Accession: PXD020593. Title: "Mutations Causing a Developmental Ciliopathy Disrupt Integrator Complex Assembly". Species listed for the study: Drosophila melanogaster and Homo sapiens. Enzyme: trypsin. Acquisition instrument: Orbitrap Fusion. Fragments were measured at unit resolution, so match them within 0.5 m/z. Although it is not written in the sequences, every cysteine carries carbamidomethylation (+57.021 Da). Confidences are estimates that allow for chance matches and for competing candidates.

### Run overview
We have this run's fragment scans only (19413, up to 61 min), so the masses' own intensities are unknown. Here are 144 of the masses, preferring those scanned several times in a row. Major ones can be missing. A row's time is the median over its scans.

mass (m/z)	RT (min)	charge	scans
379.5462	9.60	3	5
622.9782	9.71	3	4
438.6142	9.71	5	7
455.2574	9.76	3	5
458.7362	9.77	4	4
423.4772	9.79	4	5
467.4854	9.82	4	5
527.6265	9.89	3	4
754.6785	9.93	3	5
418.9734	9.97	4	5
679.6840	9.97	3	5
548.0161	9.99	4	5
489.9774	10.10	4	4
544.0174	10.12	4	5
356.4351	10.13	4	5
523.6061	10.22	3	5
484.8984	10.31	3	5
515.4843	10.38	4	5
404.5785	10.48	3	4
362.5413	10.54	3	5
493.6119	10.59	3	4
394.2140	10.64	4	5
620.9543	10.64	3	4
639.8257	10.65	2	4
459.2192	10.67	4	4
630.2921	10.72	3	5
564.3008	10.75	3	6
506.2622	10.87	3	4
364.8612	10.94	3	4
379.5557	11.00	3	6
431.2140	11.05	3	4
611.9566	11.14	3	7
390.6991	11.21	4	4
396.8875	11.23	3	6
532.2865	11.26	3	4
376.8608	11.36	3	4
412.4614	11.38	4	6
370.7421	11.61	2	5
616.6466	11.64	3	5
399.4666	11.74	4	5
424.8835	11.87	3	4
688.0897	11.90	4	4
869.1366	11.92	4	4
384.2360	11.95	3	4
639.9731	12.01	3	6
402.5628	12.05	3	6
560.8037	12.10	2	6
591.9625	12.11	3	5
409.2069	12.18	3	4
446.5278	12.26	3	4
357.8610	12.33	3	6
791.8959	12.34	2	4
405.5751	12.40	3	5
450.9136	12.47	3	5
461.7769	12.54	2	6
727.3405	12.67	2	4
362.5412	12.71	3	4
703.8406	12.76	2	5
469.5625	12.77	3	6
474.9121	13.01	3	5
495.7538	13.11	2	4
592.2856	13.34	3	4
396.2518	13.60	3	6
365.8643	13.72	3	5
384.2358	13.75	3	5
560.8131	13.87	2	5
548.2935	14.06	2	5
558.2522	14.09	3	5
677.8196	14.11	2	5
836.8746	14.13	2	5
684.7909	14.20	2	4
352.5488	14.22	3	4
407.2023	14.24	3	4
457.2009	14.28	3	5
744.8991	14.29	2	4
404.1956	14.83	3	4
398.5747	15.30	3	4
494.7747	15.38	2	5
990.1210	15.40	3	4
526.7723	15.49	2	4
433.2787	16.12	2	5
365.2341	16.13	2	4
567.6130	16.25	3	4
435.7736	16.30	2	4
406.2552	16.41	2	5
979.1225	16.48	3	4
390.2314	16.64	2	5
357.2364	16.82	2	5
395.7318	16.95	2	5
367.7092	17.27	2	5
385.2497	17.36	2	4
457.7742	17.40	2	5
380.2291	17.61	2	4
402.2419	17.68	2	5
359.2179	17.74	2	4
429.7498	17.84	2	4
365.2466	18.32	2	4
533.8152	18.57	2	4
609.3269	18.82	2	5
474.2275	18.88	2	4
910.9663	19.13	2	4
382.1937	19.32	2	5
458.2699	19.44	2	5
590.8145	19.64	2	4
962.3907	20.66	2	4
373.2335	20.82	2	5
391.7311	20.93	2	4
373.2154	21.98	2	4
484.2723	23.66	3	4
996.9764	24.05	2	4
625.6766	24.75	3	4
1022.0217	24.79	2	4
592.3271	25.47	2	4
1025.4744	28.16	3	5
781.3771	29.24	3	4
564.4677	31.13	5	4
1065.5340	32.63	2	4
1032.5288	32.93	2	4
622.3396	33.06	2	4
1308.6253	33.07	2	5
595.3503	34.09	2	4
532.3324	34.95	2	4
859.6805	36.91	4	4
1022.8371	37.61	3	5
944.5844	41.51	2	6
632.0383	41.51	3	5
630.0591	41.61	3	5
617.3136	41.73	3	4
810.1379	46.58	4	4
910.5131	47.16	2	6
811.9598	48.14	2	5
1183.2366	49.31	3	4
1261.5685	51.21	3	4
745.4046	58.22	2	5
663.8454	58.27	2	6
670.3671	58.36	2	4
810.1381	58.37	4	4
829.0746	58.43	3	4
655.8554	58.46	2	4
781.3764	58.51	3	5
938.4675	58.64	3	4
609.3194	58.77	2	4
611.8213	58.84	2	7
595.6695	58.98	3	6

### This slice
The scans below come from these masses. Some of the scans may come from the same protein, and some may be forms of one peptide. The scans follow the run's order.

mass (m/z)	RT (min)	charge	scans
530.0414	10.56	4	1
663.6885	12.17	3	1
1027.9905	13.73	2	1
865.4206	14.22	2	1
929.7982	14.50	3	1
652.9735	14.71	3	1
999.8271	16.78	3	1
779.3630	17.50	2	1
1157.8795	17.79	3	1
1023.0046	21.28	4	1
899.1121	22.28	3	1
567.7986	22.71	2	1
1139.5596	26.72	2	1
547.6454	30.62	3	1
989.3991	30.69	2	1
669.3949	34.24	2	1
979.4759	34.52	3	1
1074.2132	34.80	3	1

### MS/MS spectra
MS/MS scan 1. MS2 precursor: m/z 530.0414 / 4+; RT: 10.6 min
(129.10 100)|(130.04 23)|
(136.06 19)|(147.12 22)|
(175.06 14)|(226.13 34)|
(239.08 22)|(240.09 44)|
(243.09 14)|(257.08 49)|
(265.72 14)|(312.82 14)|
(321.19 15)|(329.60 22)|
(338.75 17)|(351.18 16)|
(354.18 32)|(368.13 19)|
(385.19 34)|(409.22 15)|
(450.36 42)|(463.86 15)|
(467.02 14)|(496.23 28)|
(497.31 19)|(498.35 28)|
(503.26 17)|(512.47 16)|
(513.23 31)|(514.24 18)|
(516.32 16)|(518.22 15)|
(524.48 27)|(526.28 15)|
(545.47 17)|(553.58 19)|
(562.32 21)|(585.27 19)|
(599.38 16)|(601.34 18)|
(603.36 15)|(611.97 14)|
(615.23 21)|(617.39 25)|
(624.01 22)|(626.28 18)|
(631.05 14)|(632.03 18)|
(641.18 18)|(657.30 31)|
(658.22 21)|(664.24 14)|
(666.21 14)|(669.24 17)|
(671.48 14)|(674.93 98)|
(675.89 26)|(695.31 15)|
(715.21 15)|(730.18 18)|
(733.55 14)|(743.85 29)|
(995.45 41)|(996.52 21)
Matched peaks: b2(2+) or y1-18 at 129.10 | y1 at 147.12 | b2-18 at 239.08 | b2-17 at 240.09 | b2 at 257.08 | b5(2+) at 321.19 | b3-17 at 368.13 | b3 at 385.19 | y12(3+) at 450.36 | b4-17 at 496.23 | y9(2+) at 498.35 | b4 at 513.23 | y11(2+) at 626.28 | b5 at 641.18 | y6 at 657.30 | y12(2+) at 674.93 | y9 or y17(2+) at 995.45
First choice: KQQQQQPQQPIQKPDVAK
Reliability: 0.95

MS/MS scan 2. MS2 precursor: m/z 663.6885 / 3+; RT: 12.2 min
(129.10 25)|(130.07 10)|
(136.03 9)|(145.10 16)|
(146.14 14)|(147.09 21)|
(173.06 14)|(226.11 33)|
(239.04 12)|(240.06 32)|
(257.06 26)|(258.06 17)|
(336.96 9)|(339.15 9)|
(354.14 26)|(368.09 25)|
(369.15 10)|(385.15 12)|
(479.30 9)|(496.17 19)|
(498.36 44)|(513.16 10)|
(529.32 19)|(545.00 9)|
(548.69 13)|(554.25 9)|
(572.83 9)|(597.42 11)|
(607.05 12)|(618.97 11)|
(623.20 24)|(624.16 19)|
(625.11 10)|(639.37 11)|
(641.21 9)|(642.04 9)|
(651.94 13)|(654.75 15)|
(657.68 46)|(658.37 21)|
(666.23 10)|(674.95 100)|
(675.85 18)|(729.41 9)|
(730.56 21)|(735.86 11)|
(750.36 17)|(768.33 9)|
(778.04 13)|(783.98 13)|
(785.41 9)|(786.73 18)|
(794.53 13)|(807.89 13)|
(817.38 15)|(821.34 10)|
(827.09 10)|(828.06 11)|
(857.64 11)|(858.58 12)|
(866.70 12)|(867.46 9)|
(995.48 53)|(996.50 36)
Compared with scan 1, the neutral mass is about 128.09 Da lighter. Shared peaks include scan 1's y1, y9(2+) and y12(2+). Shifted by that mass: that scan's b3 to 257.06 (b2 here), b4 to 385.15 (b3 here), b5 to 513.16 (b4 here), y6 to 529.32 (y5 here).
Matched peaks: y1-18 or b2(2+) at 129.10 | y1 at 147.09 | b2-17 at 240.06 | b2 at 257.06 | b3-17 at 368.09 | b3 at 385.15 | b4-17 at 496.17 | y9(2+) at 498.36 | b4 at 513.16 | y5 at 529.32 | y6-18 at 639.37 | b5 at 641.21 | prec-18(3+) at 657.68 | y12(2+) at 674.95 | y7 at 785.41 | b14-18(2+) at 828.06 | y9 at 995.48 | y9 iso1 at 996.50
First choice: QQQQQPQQPIQKPDVAK
Reliability: 0.99

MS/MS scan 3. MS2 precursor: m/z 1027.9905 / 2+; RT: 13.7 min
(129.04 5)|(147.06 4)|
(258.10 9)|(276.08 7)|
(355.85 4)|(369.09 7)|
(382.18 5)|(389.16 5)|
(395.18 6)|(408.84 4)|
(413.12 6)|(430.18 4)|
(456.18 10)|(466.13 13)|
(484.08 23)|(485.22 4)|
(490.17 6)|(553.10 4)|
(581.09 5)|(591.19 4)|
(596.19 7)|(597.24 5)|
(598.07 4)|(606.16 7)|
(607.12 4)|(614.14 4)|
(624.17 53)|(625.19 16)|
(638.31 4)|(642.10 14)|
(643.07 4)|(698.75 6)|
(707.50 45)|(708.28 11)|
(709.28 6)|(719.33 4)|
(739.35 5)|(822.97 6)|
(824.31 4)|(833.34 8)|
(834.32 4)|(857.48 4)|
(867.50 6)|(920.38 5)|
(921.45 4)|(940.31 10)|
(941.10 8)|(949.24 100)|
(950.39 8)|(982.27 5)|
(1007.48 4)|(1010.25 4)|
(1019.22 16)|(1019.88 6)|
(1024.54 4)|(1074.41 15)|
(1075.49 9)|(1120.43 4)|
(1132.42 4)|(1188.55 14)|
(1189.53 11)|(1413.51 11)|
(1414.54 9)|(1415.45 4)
Matched peaks: y1-18 at 129.04 | y1 at 147.06 | y2-18 at 258.10 | y2 at 276.08 | b5-18 at 382.18 | y3 at 389.16 | y4 at 490.17 | b8-18 at 553.10 | y5 at 591.19 | a9 at 614.14 | b9-18 at 624.17 | b9-18 iso1 at 625.19 | b9 at 642.10 | b9 iso1 at 643.07 | y17(2+) at 707.50 | y7 at 719.33 | b10 at 739.35 | y9 at 833.34 | y9 iso1 at 834.32 | y10 at 920.38 | y24-18(2+) or y24-17(2+) at 940.31 | y24(2+) at 949.24 | prec-18(2+) at 1019.22 | y12 at 1074.41 | y12 iso1 at 1075.49 | y14 at 1188.55 | y14 iso1 at 1189.53 | y17 at 1413.51 | y17 iso1 at 1414.54
First choice: GTPSGGGGAPGAGGPGSGGGATTIEK
Reliability: 0.99

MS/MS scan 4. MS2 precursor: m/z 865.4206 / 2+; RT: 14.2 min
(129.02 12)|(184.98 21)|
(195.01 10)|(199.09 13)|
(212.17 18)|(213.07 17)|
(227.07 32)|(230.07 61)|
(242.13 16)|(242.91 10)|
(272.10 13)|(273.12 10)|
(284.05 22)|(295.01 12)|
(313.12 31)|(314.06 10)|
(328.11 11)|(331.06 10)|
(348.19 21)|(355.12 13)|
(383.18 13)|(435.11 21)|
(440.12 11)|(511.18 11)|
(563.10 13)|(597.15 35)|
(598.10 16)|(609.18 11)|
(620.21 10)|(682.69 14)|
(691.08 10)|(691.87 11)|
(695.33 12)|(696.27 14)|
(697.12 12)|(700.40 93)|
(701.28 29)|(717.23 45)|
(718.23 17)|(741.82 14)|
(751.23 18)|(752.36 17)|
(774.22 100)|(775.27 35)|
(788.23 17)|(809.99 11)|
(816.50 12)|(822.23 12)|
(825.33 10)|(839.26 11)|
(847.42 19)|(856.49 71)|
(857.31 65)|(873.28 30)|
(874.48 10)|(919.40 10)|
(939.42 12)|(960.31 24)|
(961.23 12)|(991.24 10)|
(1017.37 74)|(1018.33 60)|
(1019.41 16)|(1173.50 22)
Matched peaks: y1-18 at 129.02 | b2 at 230.07 | b3-18 at 313.12 | b3 at 331.06 | y4 at 348.19 | y5 at 435.11 | y7 at 563.10 | b6-17 at 597.15 | b6-17 iso1 at 598.10 | y8 at 620.21 | b7-17 at 696.27 | y17(2+) at 700.40 | y9 at 717.23 | y9 iso1 at 718.23 | y10 at 774.22 | y10 iso1 at 775.27 | b9-18 at 839.26 | prec-18(2+) at 856.49 | y11 at 873.28 | y11 iso1 at 874.48 | b10-17 at 939.42 | y12 at 960.31 | y12 iso1 at 961.23 | y13 at 1017.37 | y13 iso1 at 1018.33 | y15 at 1173.50
First choice: QTTPEGVGSVGPGGASGSGK
Reliability: 0.99

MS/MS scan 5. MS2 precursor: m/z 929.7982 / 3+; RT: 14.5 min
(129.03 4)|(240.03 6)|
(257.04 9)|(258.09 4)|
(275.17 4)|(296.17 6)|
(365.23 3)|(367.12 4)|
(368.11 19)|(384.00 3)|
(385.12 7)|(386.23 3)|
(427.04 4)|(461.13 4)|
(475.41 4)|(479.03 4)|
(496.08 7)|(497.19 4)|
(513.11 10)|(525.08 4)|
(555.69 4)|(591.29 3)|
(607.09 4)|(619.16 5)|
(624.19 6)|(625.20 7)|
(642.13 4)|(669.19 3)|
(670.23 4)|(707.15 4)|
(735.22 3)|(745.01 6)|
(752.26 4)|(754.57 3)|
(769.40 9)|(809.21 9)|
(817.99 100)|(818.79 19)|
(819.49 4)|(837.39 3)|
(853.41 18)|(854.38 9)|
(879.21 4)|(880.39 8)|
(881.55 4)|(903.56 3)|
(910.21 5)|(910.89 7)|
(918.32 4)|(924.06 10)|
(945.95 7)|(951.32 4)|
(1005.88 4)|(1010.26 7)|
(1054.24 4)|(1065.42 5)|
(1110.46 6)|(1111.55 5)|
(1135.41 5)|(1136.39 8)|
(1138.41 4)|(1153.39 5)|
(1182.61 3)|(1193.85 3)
Matched peaks: b2-17 at 240.03 | b2 or y2-18 at 257.04 | y2 at 275.17 | b3-18 at 367.12 | b3-17 at 368.11 | b3 at 385.12 | y4 at 461.13 | b4 at 513.11 | y6 at 619.16 | b5-17 at 624.19 | b6-17 at 752.26 | y16(2+) or b6 at 769.40 | y17-18(2+) or y17-17(2+) at 809.21 | y17(2+) at 817.99 | y8 at 853.41 | y8 iso1 at 854.38 | b7-17 at 880.39 | b7-17 iso1 at 881.55 | prec-18(3+) at 924.06 | y21(2+) at 945.95 | b8-17 at 951.32 | y11 at 1110.46 | y11 iso1 at 1111.55 | b11-18 at 1135.41 | b11 at 1153.39
First choice: QQQQQQQAGGAPPTSAAGSLPHGTSVQK
Reliability: 0.99

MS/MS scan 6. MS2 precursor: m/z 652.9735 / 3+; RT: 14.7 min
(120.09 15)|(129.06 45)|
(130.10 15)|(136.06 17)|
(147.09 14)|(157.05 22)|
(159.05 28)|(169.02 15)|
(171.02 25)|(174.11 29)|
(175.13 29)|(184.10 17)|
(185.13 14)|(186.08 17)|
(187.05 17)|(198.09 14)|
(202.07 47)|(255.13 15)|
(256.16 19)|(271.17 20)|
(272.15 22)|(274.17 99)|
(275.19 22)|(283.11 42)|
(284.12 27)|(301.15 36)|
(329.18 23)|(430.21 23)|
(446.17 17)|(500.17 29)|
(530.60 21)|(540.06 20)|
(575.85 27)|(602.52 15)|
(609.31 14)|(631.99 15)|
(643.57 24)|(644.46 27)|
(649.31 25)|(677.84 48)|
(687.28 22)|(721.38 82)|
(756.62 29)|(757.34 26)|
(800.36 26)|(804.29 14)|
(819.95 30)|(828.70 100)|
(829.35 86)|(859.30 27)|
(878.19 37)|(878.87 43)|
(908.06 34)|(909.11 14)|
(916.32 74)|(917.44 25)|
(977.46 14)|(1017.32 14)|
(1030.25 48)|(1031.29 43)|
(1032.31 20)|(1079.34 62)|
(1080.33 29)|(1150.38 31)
Matched peaks: imm F at 120.09 | imm Y at 136.06 | y1-18 at 157.05 | a2 at 174.11 | y1 at 175.13 | b2-18 at 184.10 | b2 at 202.07 | y2-17 at 255.13 | y2 at 272.15 | b3-18 at 283.11 | b3 at 301.15 | y4 at 430.21 | y10(2+) at 540.06 | y11(2+) at 575.85 | y12(2+) at 649.31 | y13(2+) at 677.84 | y6 at 687.28 | y14(2+) at 721.38 | y15(2+) at 757.34 | y16(2+) at 800.36 | y17(2+) at 828.70 | y8 at 859.30 | y18(2+) at 878.87 | y9 at 916.32 | y9 iso1 at 917.44 | y10 at 1079.34 | y10 iso1 at 1080.33 | y11 at 1150.38
First choice: NSVGSASGFAYGGDKESAPR
Reliability: 0.99

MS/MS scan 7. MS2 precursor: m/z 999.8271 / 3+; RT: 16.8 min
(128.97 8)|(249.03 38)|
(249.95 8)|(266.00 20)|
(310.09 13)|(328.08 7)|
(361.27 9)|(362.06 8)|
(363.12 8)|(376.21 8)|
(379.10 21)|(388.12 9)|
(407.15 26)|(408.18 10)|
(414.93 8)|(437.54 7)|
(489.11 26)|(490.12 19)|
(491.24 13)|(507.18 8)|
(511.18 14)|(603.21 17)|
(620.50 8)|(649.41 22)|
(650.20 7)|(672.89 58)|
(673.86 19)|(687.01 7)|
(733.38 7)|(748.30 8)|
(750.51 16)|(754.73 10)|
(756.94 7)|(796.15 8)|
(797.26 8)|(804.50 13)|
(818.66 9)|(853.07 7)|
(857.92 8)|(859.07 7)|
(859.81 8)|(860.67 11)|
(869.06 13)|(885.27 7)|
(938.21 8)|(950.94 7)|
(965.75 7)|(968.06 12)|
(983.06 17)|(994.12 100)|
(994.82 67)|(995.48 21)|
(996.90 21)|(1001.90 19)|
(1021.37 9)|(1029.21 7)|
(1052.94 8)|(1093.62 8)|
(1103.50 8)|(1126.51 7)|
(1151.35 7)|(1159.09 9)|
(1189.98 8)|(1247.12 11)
Matched peaks: y1-18 at 128.97 | b2-17 at 249.03 | b2 at 266.00 | y2 at 310.09 | b3 at 379.10 | y3 at 407.15 | b4 at 507.18 | y9(2+) at 511.18 | b5-17 at 603.21 | y12(2+) at 672.89 | b6 at 748.30 | prec-18(3+) at 994.12 | y9 at 1021.37 | y18-17(2+) or y18-18(2+) at 1052.94 | b20-18(2+) at 1159.09 | y20(2+) at 1189.98
First choice: QHLQLQQQQQQQHPPEPFGGQQPYK
Reliability: 0.90

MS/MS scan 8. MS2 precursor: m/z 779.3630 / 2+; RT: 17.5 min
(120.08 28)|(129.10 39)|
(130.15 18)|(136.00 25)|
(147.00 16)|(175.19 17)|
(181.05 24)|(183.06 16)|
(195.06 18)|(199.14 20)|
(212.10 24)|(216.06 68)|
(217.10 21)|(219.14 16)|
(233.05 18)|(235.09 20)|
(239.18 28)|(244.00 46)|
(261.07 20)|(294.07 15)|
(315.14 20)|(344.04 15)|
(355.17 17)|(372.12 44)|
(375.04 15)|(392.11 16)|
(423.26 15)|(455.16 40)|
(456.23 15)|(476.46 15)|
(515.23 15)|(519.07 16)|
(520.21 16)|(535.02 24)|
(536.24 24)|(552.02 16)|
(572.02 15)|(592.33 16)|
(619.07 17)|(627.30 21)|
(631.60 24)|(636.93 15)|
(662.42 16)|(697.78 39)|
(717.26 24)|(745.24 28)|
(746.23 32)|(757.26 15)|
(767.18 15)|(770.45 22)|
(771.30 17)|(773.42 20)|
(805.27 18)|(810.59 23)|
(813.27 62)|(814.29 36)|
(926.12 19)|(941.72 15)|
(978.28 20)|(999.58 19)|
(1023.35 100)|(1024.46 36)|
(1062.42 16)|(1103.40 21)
Matched peaks: y1-18 at 129.10 | y1 at 147.00 | a2 at 233.05 | y2 at 244.00 | b2 at 261.07 | b3 at 375.04 | y4 at 455.16 | y4 iso1 at 456.23 | b4 at 535.02 | y10(2+) at 592.33 | y12(2+) at 697.78 | a6 at 717.26 | b6 at 745.24 | prec-18(2+) at 770.45 | y7 at 813.27 | y7 iso1 at 814.29 | y9 at 1023.35 | y9 iso1 at 1024.46 | b9 at 1103.40
First choice: YPNCPLPTCPNPK
Reliability: 0.99

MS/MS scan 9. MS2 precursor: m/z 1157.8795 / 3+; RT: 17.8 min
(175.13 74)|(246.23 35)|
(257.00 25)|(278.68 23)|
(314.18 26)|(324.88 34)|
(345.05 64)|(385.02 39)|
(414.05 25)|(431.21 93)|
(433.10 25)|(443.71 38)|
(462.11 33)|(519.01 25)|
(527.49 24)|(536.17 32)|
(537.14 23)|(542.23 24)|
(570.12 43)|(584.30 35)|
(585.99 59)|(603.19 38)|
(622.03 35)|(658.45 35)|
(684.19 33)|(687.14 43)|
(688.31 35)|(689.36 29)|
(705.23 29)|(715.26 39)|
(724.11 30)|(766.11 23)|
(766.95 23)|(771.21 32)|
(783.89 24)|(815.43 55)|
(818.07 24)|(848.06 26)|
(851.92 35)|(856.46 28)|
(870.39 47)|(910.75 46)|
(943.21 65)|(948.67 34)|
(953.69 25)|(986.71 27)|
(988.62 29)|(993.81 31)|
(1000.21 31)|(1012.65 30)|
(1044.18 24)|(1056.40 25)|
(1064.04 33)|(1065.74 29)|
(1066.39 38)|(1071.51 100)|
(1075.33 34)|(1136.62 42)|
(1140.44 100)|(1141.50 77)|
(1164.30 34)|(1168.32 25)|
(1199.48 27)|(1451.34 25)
Matched peaks: y1 at 175.13 | y3 at 431.21 | y4-17 at 542.23 | y6 at 815.43 | y13(2+) at 856.46 | b7-17 at 870.39 | y8 at 1071.51 | y9 at 1199.48
First choice: QIVMHDYITSQQMQGQQQQQQQQQQQQR
Reliability: 0.99

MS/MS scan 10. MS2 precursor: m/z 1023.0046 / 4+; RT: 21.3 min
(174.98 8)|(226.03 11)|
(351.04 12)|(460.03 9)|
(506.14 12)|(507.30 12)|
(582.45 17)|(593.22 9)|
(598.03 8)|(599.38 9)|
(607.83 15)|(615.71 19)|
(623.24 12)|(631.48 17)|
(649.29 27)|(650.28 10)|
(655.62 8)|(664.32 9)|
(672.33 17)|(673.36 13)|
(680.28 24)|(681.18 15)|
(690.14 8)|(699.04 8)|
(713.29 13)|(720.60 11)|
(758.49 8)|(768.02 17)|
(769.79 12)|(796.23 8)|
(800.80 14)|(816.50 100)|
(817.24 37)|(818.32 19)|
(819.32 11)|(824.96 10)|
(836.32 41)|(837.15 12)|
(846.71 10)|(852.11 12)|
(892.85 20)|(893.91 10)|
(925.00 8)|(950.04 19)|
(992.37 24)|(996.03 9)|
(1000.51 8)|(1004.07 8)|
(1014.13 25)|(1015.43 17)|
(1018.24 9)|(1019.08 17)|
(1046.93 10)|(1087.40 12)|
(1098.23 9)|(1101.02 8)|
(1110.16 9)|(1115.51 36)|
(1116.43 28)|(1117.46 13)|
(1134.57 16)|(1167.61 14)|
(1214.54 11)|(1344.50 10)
Matched peaks: y1 at 174.98 | y4 at 506.14 | y5 at 593.22 | y12-18(2+) at 598.03 | b12(2+) at 615.71 | b6 at 649.29 | b6 iso1 at 650.28 | b13(2+) at 672.33 | y6 at 680.28 | y15(2+) at 768.02 | y16(2+) at 816.50 | y8 at 836.32 | y8 iso1 at 837.15 | y17(2+) at 852.11 | y10 at 992.37 | y22(2+) at 1115.51
First choice: HSPAQQPGGNQQLPPPPQQSSPQAPPPQGYGVGVSSPYAR
Reliability: 0.90

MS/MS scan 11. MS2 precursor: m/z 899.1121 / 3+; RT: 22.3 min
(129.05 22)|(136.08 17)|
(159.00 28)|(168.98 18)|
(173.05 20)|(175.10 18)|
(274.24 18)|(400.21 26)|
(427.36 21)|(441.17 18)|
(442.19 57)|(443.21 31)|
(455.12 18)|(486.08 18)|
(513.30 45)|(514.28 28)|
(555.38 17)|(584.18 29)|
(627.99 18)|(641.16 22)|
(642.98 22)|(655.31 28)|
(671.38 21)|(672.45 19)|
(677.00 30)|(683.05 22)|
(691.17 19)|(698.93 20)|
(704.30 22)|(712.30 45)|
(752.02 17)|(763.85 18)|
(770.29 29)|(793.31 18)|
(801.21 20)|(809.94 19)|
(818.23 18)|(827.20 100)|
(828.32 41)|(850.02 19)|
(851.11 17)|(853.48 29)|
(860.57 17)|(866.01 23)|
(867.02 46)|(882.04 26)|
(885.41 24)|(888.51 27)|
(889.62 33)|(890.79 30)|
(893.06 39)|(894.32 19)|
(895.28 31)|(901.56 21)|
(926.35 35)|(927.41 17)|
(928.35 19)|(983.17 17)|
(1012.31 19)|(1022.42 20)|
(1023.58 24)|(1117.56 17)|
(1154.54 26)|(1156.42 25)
Matched peaks: y3(2+) at 173.05 | y1 at 175.10 | y4 at 442.19 | y5 at 513.30 | y6 at 584.18 | b6 at 655.31 | y13(2+) at 677.00 | y7 at 712.30 | b7 at 770.29 | y8 or b8 at 827.20 | b18(2+) at 885.41 | prec-18(3+) at 893.06 | y9 at 926.35 | y9 iso1 at 927.41 | y11 at 1154.54
First choice: KDVNVVN[Deamidated]GGDADSAPTEVVDQAAPVAR
Reliability: 0.85
Close rivals: KDVN[Deamidated]VVNGGDADSAPTEVVDQAAPVAR (confidence 0.05)
The peaks do not settle the modification site.

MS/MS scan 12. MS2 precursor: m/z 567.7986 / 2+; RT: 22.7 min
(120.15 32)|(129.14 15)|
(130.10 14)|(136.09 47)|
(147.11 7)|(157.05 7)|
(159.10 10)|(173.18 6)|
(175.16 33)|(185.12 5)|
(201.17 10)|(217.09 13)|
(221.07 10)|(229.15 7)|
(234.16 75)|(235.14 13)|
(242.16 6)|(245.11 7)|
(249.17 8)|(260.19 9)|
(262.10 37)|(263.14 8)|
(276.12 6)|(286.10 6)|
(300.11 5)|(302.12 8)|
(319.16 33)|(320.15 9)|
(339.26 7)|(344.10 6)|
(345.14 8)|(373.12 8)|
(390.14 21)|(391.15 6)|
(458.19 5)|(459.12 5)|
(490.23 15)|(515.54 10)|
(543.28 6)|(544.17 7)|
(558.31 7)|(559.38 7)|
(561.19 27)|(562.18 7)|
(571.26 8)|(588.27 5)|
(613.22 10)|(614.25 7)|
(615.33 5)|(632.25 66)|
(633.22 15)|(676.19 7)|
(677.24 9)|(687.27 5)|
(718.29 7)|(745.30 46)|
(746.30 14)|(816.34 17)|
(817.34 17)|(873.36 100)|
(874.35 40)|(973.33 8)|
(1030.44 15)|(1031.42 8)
Matched peaks: imm F at 120.15 | y1-18 at 157.05 | y1 at 175.16 | a2 at 234.16 | b2-17 at 245.11 | b2 at 262.10 | b3-17 at 302.12 | b3 at 319.16 | b4-17 or y7(2+) at 373.12 | b4 at 390.14 | b4 iso1 at 391.15 | y4 at 490.23 | y5-18 at 543.28 | y5-17 at 544.17 | y5 at 561.19 | y5 iso1 at 562.18 | y6 at 632.25 | y6 iso1 at 633.22 | y7 at 745.30 | y7 iso1 at 746.30 | y8 at 816.34 | y9 at 873.36 | y9 iso1 at 874.35
First choice: NFGAIAASLDR
Reliability: 0.99

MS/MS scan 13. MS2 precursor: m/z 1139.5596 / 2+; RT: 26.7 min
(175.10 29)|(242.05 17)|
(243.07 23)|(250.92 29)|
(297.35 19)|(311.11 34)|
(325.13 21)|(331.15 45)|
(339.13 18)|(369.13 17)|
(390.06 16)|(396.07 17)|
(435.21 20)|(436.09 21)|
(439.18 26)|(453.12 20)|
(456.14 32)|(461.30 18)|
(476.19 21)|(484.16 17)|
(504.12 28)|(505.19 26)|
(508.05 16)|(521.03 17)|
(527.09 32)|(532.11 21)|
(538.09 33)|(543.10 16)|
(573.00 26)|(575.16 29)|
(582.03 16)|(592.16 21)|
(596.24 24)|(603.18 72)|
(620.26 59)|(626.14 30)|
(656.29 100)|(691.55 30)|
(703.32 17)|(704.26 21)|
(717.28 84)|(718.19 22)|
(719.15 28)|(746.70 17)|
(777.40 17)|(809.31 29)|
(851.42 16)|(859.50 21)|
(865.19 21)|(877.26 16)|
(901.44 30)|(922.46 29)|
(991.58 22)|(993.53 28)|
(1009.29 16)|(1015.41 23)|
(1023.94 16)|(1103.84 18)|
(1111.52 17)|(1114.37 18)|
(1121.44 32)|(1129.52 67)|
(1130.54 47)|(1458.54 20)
Matched peaks: y1 at 175.10 | y3 at 435.21 | b5-17 at 504.12 | b5 at 521.03 | b6-17 at 603.18 | y5 or b6 at 620.26 | y6 at 717.28 | y6 iso1 at 718.19 | b9 at 877.26 | y8 at 901.44 | a11 at 993.53 | y10 at 1015.41 | y12-18 at 1111.52 | y12 at 1129.52 | y17 at 1458.54
First choice: MFAGNVVTGSGGAGGGGPSPGQFLR
Reliability: 0.90

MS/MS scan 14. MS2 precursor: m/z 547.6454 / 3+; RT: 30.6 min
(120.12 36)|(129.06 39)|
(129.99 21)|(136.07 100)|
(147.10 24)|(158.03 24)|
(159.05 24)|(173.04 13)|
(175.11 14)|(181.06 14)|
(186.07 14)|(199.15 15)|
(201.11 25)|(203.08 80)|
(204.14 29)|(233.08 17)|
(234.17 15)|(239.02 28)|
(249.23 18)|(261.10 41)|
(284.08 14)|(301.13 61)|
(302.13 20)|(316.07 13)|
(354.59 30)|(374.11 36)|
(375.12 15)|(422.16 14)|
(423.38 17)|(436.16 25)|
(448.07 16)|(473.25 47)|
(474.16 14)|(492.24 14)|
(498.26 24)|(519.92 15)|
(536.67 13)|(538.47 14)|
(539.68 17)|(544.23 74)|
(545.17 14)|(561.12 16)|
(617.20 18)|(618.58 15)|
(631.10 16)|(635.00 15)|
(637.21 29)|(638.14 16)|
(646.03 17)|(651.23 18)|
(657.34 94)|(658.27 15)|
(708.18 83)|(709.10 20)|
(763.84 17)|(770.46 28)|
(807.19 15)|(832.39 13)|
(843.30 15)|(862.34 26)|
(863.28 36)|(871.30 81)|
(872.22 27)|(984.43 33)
Matched peaks: a1 at 120.12 | y1-18 at 129.06 | imm Y at 136.07 | y1 at 147.10 | y2-18 at 186.07 | y3 at 261.10 | b6(2+) at 354.59 | y4 at 374.11 | b7(2+) at 436.16 | y5 at 473.25 | y5 iso1 at 474.16 | y11(2+) at 538.47 | y6 at 544.23 | y6 iso1 at 545.17 | b5 at 637.21 | y7 at 657.34 | y7 iso1 at 658.27 | b6 at 708.18 | b6 iso1 at 709.10 | y8 at 770.46 | b7 at 871.30 | b7 iso1 at 872.22 | b8 at 984.43
First choice: M[Oxidation]RYVAAYLLAVLGGK
Reliability: 0.99

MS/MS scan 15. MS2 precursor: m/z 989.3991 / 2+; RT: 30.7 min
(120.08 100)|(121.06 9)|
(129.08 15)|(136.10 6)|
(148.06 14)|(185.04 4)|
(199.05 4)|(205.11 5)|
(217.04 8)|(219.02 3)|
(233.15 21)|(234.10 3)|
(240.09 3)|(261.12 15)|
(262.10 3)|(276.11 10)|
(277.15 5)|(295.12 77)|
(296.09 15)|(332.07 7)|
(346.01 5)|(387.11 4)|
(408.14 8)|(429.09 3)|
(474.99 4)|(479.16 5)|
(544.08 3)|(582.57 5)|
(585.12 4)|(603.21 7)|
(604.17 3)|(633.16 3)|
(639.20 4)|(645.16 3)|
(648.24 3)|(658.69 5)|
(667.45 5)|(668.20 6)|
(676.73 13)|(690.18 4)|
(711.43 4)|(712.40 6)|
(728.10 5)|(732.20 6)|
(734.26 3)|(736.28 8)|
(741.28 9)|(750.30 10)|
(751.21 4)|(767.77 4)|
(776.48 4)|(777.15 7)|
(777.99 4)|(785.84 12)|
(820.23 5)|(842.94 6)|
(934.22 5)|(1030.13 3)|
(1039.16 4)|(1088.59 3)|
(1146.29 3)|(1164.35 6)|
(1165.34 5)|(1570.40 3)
Matched peaks: imm F at 120.08 | y1 at 148.06 | b2-18 at 240.09 | y2 at 295.12 | b3 at 387.11 | y3 at 408.14 | y4 at 479.16 | b5-18 at 585.12 | b5 at 603.21 | b5 iso1 at 604.17 | b12(2+) at 676.73 | b6 at 690.18 | b13-18(2+) at 741.28 | b13(2+) at 750.30 | b14(2+) at 785.84 | b8 at 934.22 | b10-18 at 1146.29 | b10 at 1164.35 | b14 at 1570.40
First choice: KEESESEDDDMGFALFE
Reliability: 0.99

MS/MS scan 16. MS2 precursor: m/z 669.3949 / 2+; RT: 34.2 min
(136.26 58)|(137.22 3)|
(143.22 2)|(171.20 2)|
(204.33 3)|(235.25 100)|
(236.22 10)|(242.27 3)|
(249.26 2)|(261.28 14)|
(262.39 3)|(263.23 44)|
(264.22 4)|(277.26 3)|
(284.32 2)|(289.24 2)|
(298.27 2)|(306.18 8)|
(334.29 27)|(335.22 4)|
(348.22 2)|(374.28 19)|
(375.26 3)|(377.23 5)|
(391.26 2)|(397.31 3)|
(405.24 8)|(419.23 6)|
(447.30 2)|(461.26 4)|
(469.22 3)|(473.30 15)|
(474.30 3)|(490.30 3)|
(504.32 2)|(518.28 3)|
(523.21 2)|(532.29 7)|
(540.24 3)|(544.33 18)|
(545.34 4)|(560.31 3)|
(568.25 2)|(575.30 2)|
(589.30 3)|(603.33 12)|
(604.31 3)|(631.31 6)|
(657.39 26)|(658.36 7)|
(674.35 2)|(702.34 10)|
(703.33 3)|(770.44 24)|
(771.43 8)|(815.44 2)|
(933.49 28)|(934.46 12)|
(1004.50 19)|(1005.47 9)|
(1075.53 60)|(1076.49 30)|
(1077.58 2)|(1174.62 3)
Compared with scan 14, this peptide measures about 303.14 Da lighter. Recurring here: that scan's y3, y4, y5, y6, y7 and y8. Shifted by that mass: scan 14's b5 to 334.29 (b3 here), b6 to 405.24 (b4 here), b7 to 568.25 (b5 here).
Matched peaks: a2 at 235.25 | y3 at 261.28 | b2 at 263.23 | a3 at 306.18 | b3 at 334.29 | y4 at 374.28 | y4 iso1 at 375.26 | a4 at 377.23 | b4 at 405.24 | y5 at 473.30 | y5 iso1 at 474.30 | a5 at 540.24 | y6 at 544.33 | y6 iso1 at 545.34 | b5 at 568.25 | y7 at 657.39 | y7 iso1 at 658.36 | y8 at 770.44 | y8 iso1 at 771.43 | y9 at 933.49 | y9 iso1 at 934.46 | y10 at 1004.50 | y10 iso1 at 1005.47 | y11 at 1075.53 | y11 iso1 at 1076.49
First choice: YVAAYLLAVLGGK
Reliability: 0.99

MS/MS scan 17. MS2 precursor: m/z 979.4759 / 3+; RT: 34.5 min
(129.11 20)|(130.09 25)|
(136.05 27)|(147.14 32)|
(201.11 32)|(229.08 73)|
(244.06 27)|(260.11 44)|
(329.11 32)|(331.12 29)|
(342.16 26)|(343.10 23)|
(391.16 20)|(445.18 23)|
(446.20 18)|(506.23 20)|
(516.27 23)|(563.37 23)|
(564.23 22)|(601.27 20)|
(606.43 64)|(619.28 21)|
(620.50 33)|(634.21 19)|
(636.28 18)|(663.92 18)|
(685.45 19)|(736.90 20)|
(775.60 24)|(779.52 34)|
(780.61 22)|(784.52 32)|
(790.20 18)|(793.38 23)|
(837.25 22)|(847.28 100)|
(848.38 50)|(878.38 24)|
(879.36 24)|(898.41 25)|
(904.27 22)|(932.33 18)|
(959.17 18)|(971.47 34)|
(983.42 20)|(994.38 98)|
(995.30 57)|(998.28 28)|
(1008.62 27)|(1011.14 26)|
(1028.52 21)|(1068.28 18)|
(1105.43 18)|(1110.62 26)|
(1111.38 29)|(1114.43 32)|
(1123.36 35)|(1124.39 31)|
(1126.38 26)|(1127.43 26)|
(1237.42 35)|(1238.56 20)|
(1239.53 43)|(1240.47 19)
Matched peaks: imm Y at 136.05 | y1 at 147.14 | a2 at 201.11 | b2 at 229.08 | y2 at 260.11 | y3 at 331.12 | b3 at 342.16 | y4 at 445.18 | y5 at 516.27 | y11(2+) at 619.28 | b10(2+) at 620.50 | b5 at 634.21 | b13-18(2+) at 784.52 | y7 at 790.20 | b13(2+) at 793.38 | y8 at 847.28 | y8 iso1 at 848.38 | b16(2+) at 971.47 | y9 at 994.38 | y9 iso1 at 995.30 | b8 at 998.28 | y10-18 at 1105.43 | y10 at 1123.36 | y10 iso1 at 1124.39 | b9 at 1126.38 | y11 at 1237.42 | y11 iso1 at 1238.56 | b10 at 1239.53 | b10 iso1 at 1240.47
First choice: VELYEVQHQIMQSLNEFGNCANALK selected as M+1
Reliability: 0.99

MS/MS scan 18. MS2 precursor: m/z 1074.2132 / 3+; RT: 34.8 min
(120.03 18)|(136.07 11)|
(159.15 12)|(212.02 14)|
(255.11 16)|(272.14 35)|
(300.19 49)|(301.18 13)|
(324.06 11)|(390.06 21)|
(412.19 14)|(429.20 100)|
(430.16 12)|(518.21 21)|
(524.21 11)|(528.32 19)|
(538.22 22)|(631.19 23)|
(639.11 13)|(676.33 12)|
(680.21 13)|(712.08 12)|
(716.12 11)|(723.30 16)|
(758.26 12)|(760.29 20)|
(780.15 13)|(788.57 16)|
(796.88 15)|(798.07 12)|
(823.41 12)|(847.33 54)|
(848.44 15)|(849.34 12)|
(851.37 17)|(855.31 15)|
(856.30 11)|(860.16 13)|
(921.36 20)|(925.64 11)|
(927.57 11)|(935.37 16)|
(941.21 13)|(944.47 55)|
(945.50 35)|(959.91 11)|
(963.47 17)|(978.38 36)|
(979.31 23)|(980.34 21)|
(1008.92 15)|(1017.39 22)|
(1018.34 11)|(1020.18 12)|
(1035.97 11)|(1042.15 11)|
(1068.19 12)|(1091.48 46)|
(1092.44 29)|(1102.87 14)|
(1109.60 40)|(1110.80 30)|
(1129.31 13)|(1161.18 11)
Matched peaks: a2 at 272.14 | b2 at 300.19 | y3 at 390.06 | y4 at 518.21 | y5 at 631.19 | y6 at 760.29 | y13(2+) at 796.88 | y7 at 847.33 | y7 iso1 at 848.44 | b8 at 855.31 | y16(2+) at 944.47 | y8 at 978.38 | y8 iso1 at 979.31 | b18(2+) at 1008.92 | prec-18(3+) at 1068.19 | y9 at 1091.48 | y9 iso1 at 1092.44
First choice: WLIGSQLGIHNNPPTVECIIMSEIQSQR
Reliability: 0.99

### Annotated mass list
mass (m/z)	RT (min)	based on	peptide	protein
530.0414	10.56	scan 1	KQQQQQPQQPIQKPDVAK	Gorab
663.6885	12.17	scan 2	QQQQQPQQPIQKPDVAK	Gorab
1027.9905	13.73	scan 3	GTPSGGGGAPGAGGPGSGGGATTIEK	Smr
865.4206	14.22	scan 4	QTTPEGVGSVGPGGASGSGK	Smr
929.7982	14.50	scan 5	QQQQQQQAGGAPPTSAAGSLPHGTSVQK	Smr
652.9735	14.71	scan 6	NSVGSASGFAYGGDKESAPR	Smr
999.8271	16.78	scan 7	QHLQLQQQQQQQHPPEPFGGQQPYK	Smr
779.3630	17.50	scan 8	YPNCPLPTCPNPK	Smr
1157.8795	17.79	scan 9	QIVMHDYITSQQMQGQQQQQQQQQQQQR	Smr
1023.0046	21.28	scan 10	HSPAQQPGGNQQLPPPPQQSSPQAPPPQGYGVGVSSPYAR	Smr
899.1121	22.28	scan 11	KDVNVVN[Deamidated]GGDADSAPTEVVDQAAPVAR (site uncertain)	eIF2A
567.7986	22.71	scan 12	NFGAIAASLDR	Smr
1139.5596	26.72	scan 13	MFAGNVVTGSGGAGGGGPSPGQFLR	Smr
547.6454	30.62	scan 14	M[Oxidation]RYVAAYLLAVLGGK	RpLP2
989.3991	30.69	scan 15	KEESESEDDDMGFALFE	RpLP2
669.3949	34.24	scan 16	YVAAYLLAVLGGK	RpLP2
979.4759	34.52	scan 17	VELYEVQHQIMQSLNEFGNCANALK selected as M+1	Stat92E
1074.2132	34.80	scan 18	WLIGSQLGIHNNPPTVECIIMSEIQSQR	Stat92E

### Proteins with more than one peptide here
- Scans 1 and 2: 2 peptides of RAB6-interacting golgin (Gorab, Q8IQQ4). These scans cover residues 60-77 of its 338 residues.
- Scans 3, 4, 5, 6, 7, 8, 9, 10, 12 and 13: 10 peptides of SANT domain protein SMRTER (Smr, Q9U4I2). These scans cover residues 394-418, 889-899, 1547-1559, 1924-1951, 2341-2360, 2393-2432, 2449-2476, 2502-2521, 2790-2814 and 3188-3213 of its 3469 residues.
- Scans 14, 15 and 16: 3 peptides of Large ribosomal subunit protein P2 (RpLP2, P05389). These scans cover residues 1-15 and 97-113 of its 113 residues.
- Scans 17 and 18: 2 peptides of Signal transducer and transcription activator (Stat92E, Q24151). These scans cover residues 188-212 and 364-391 of its 761 residues.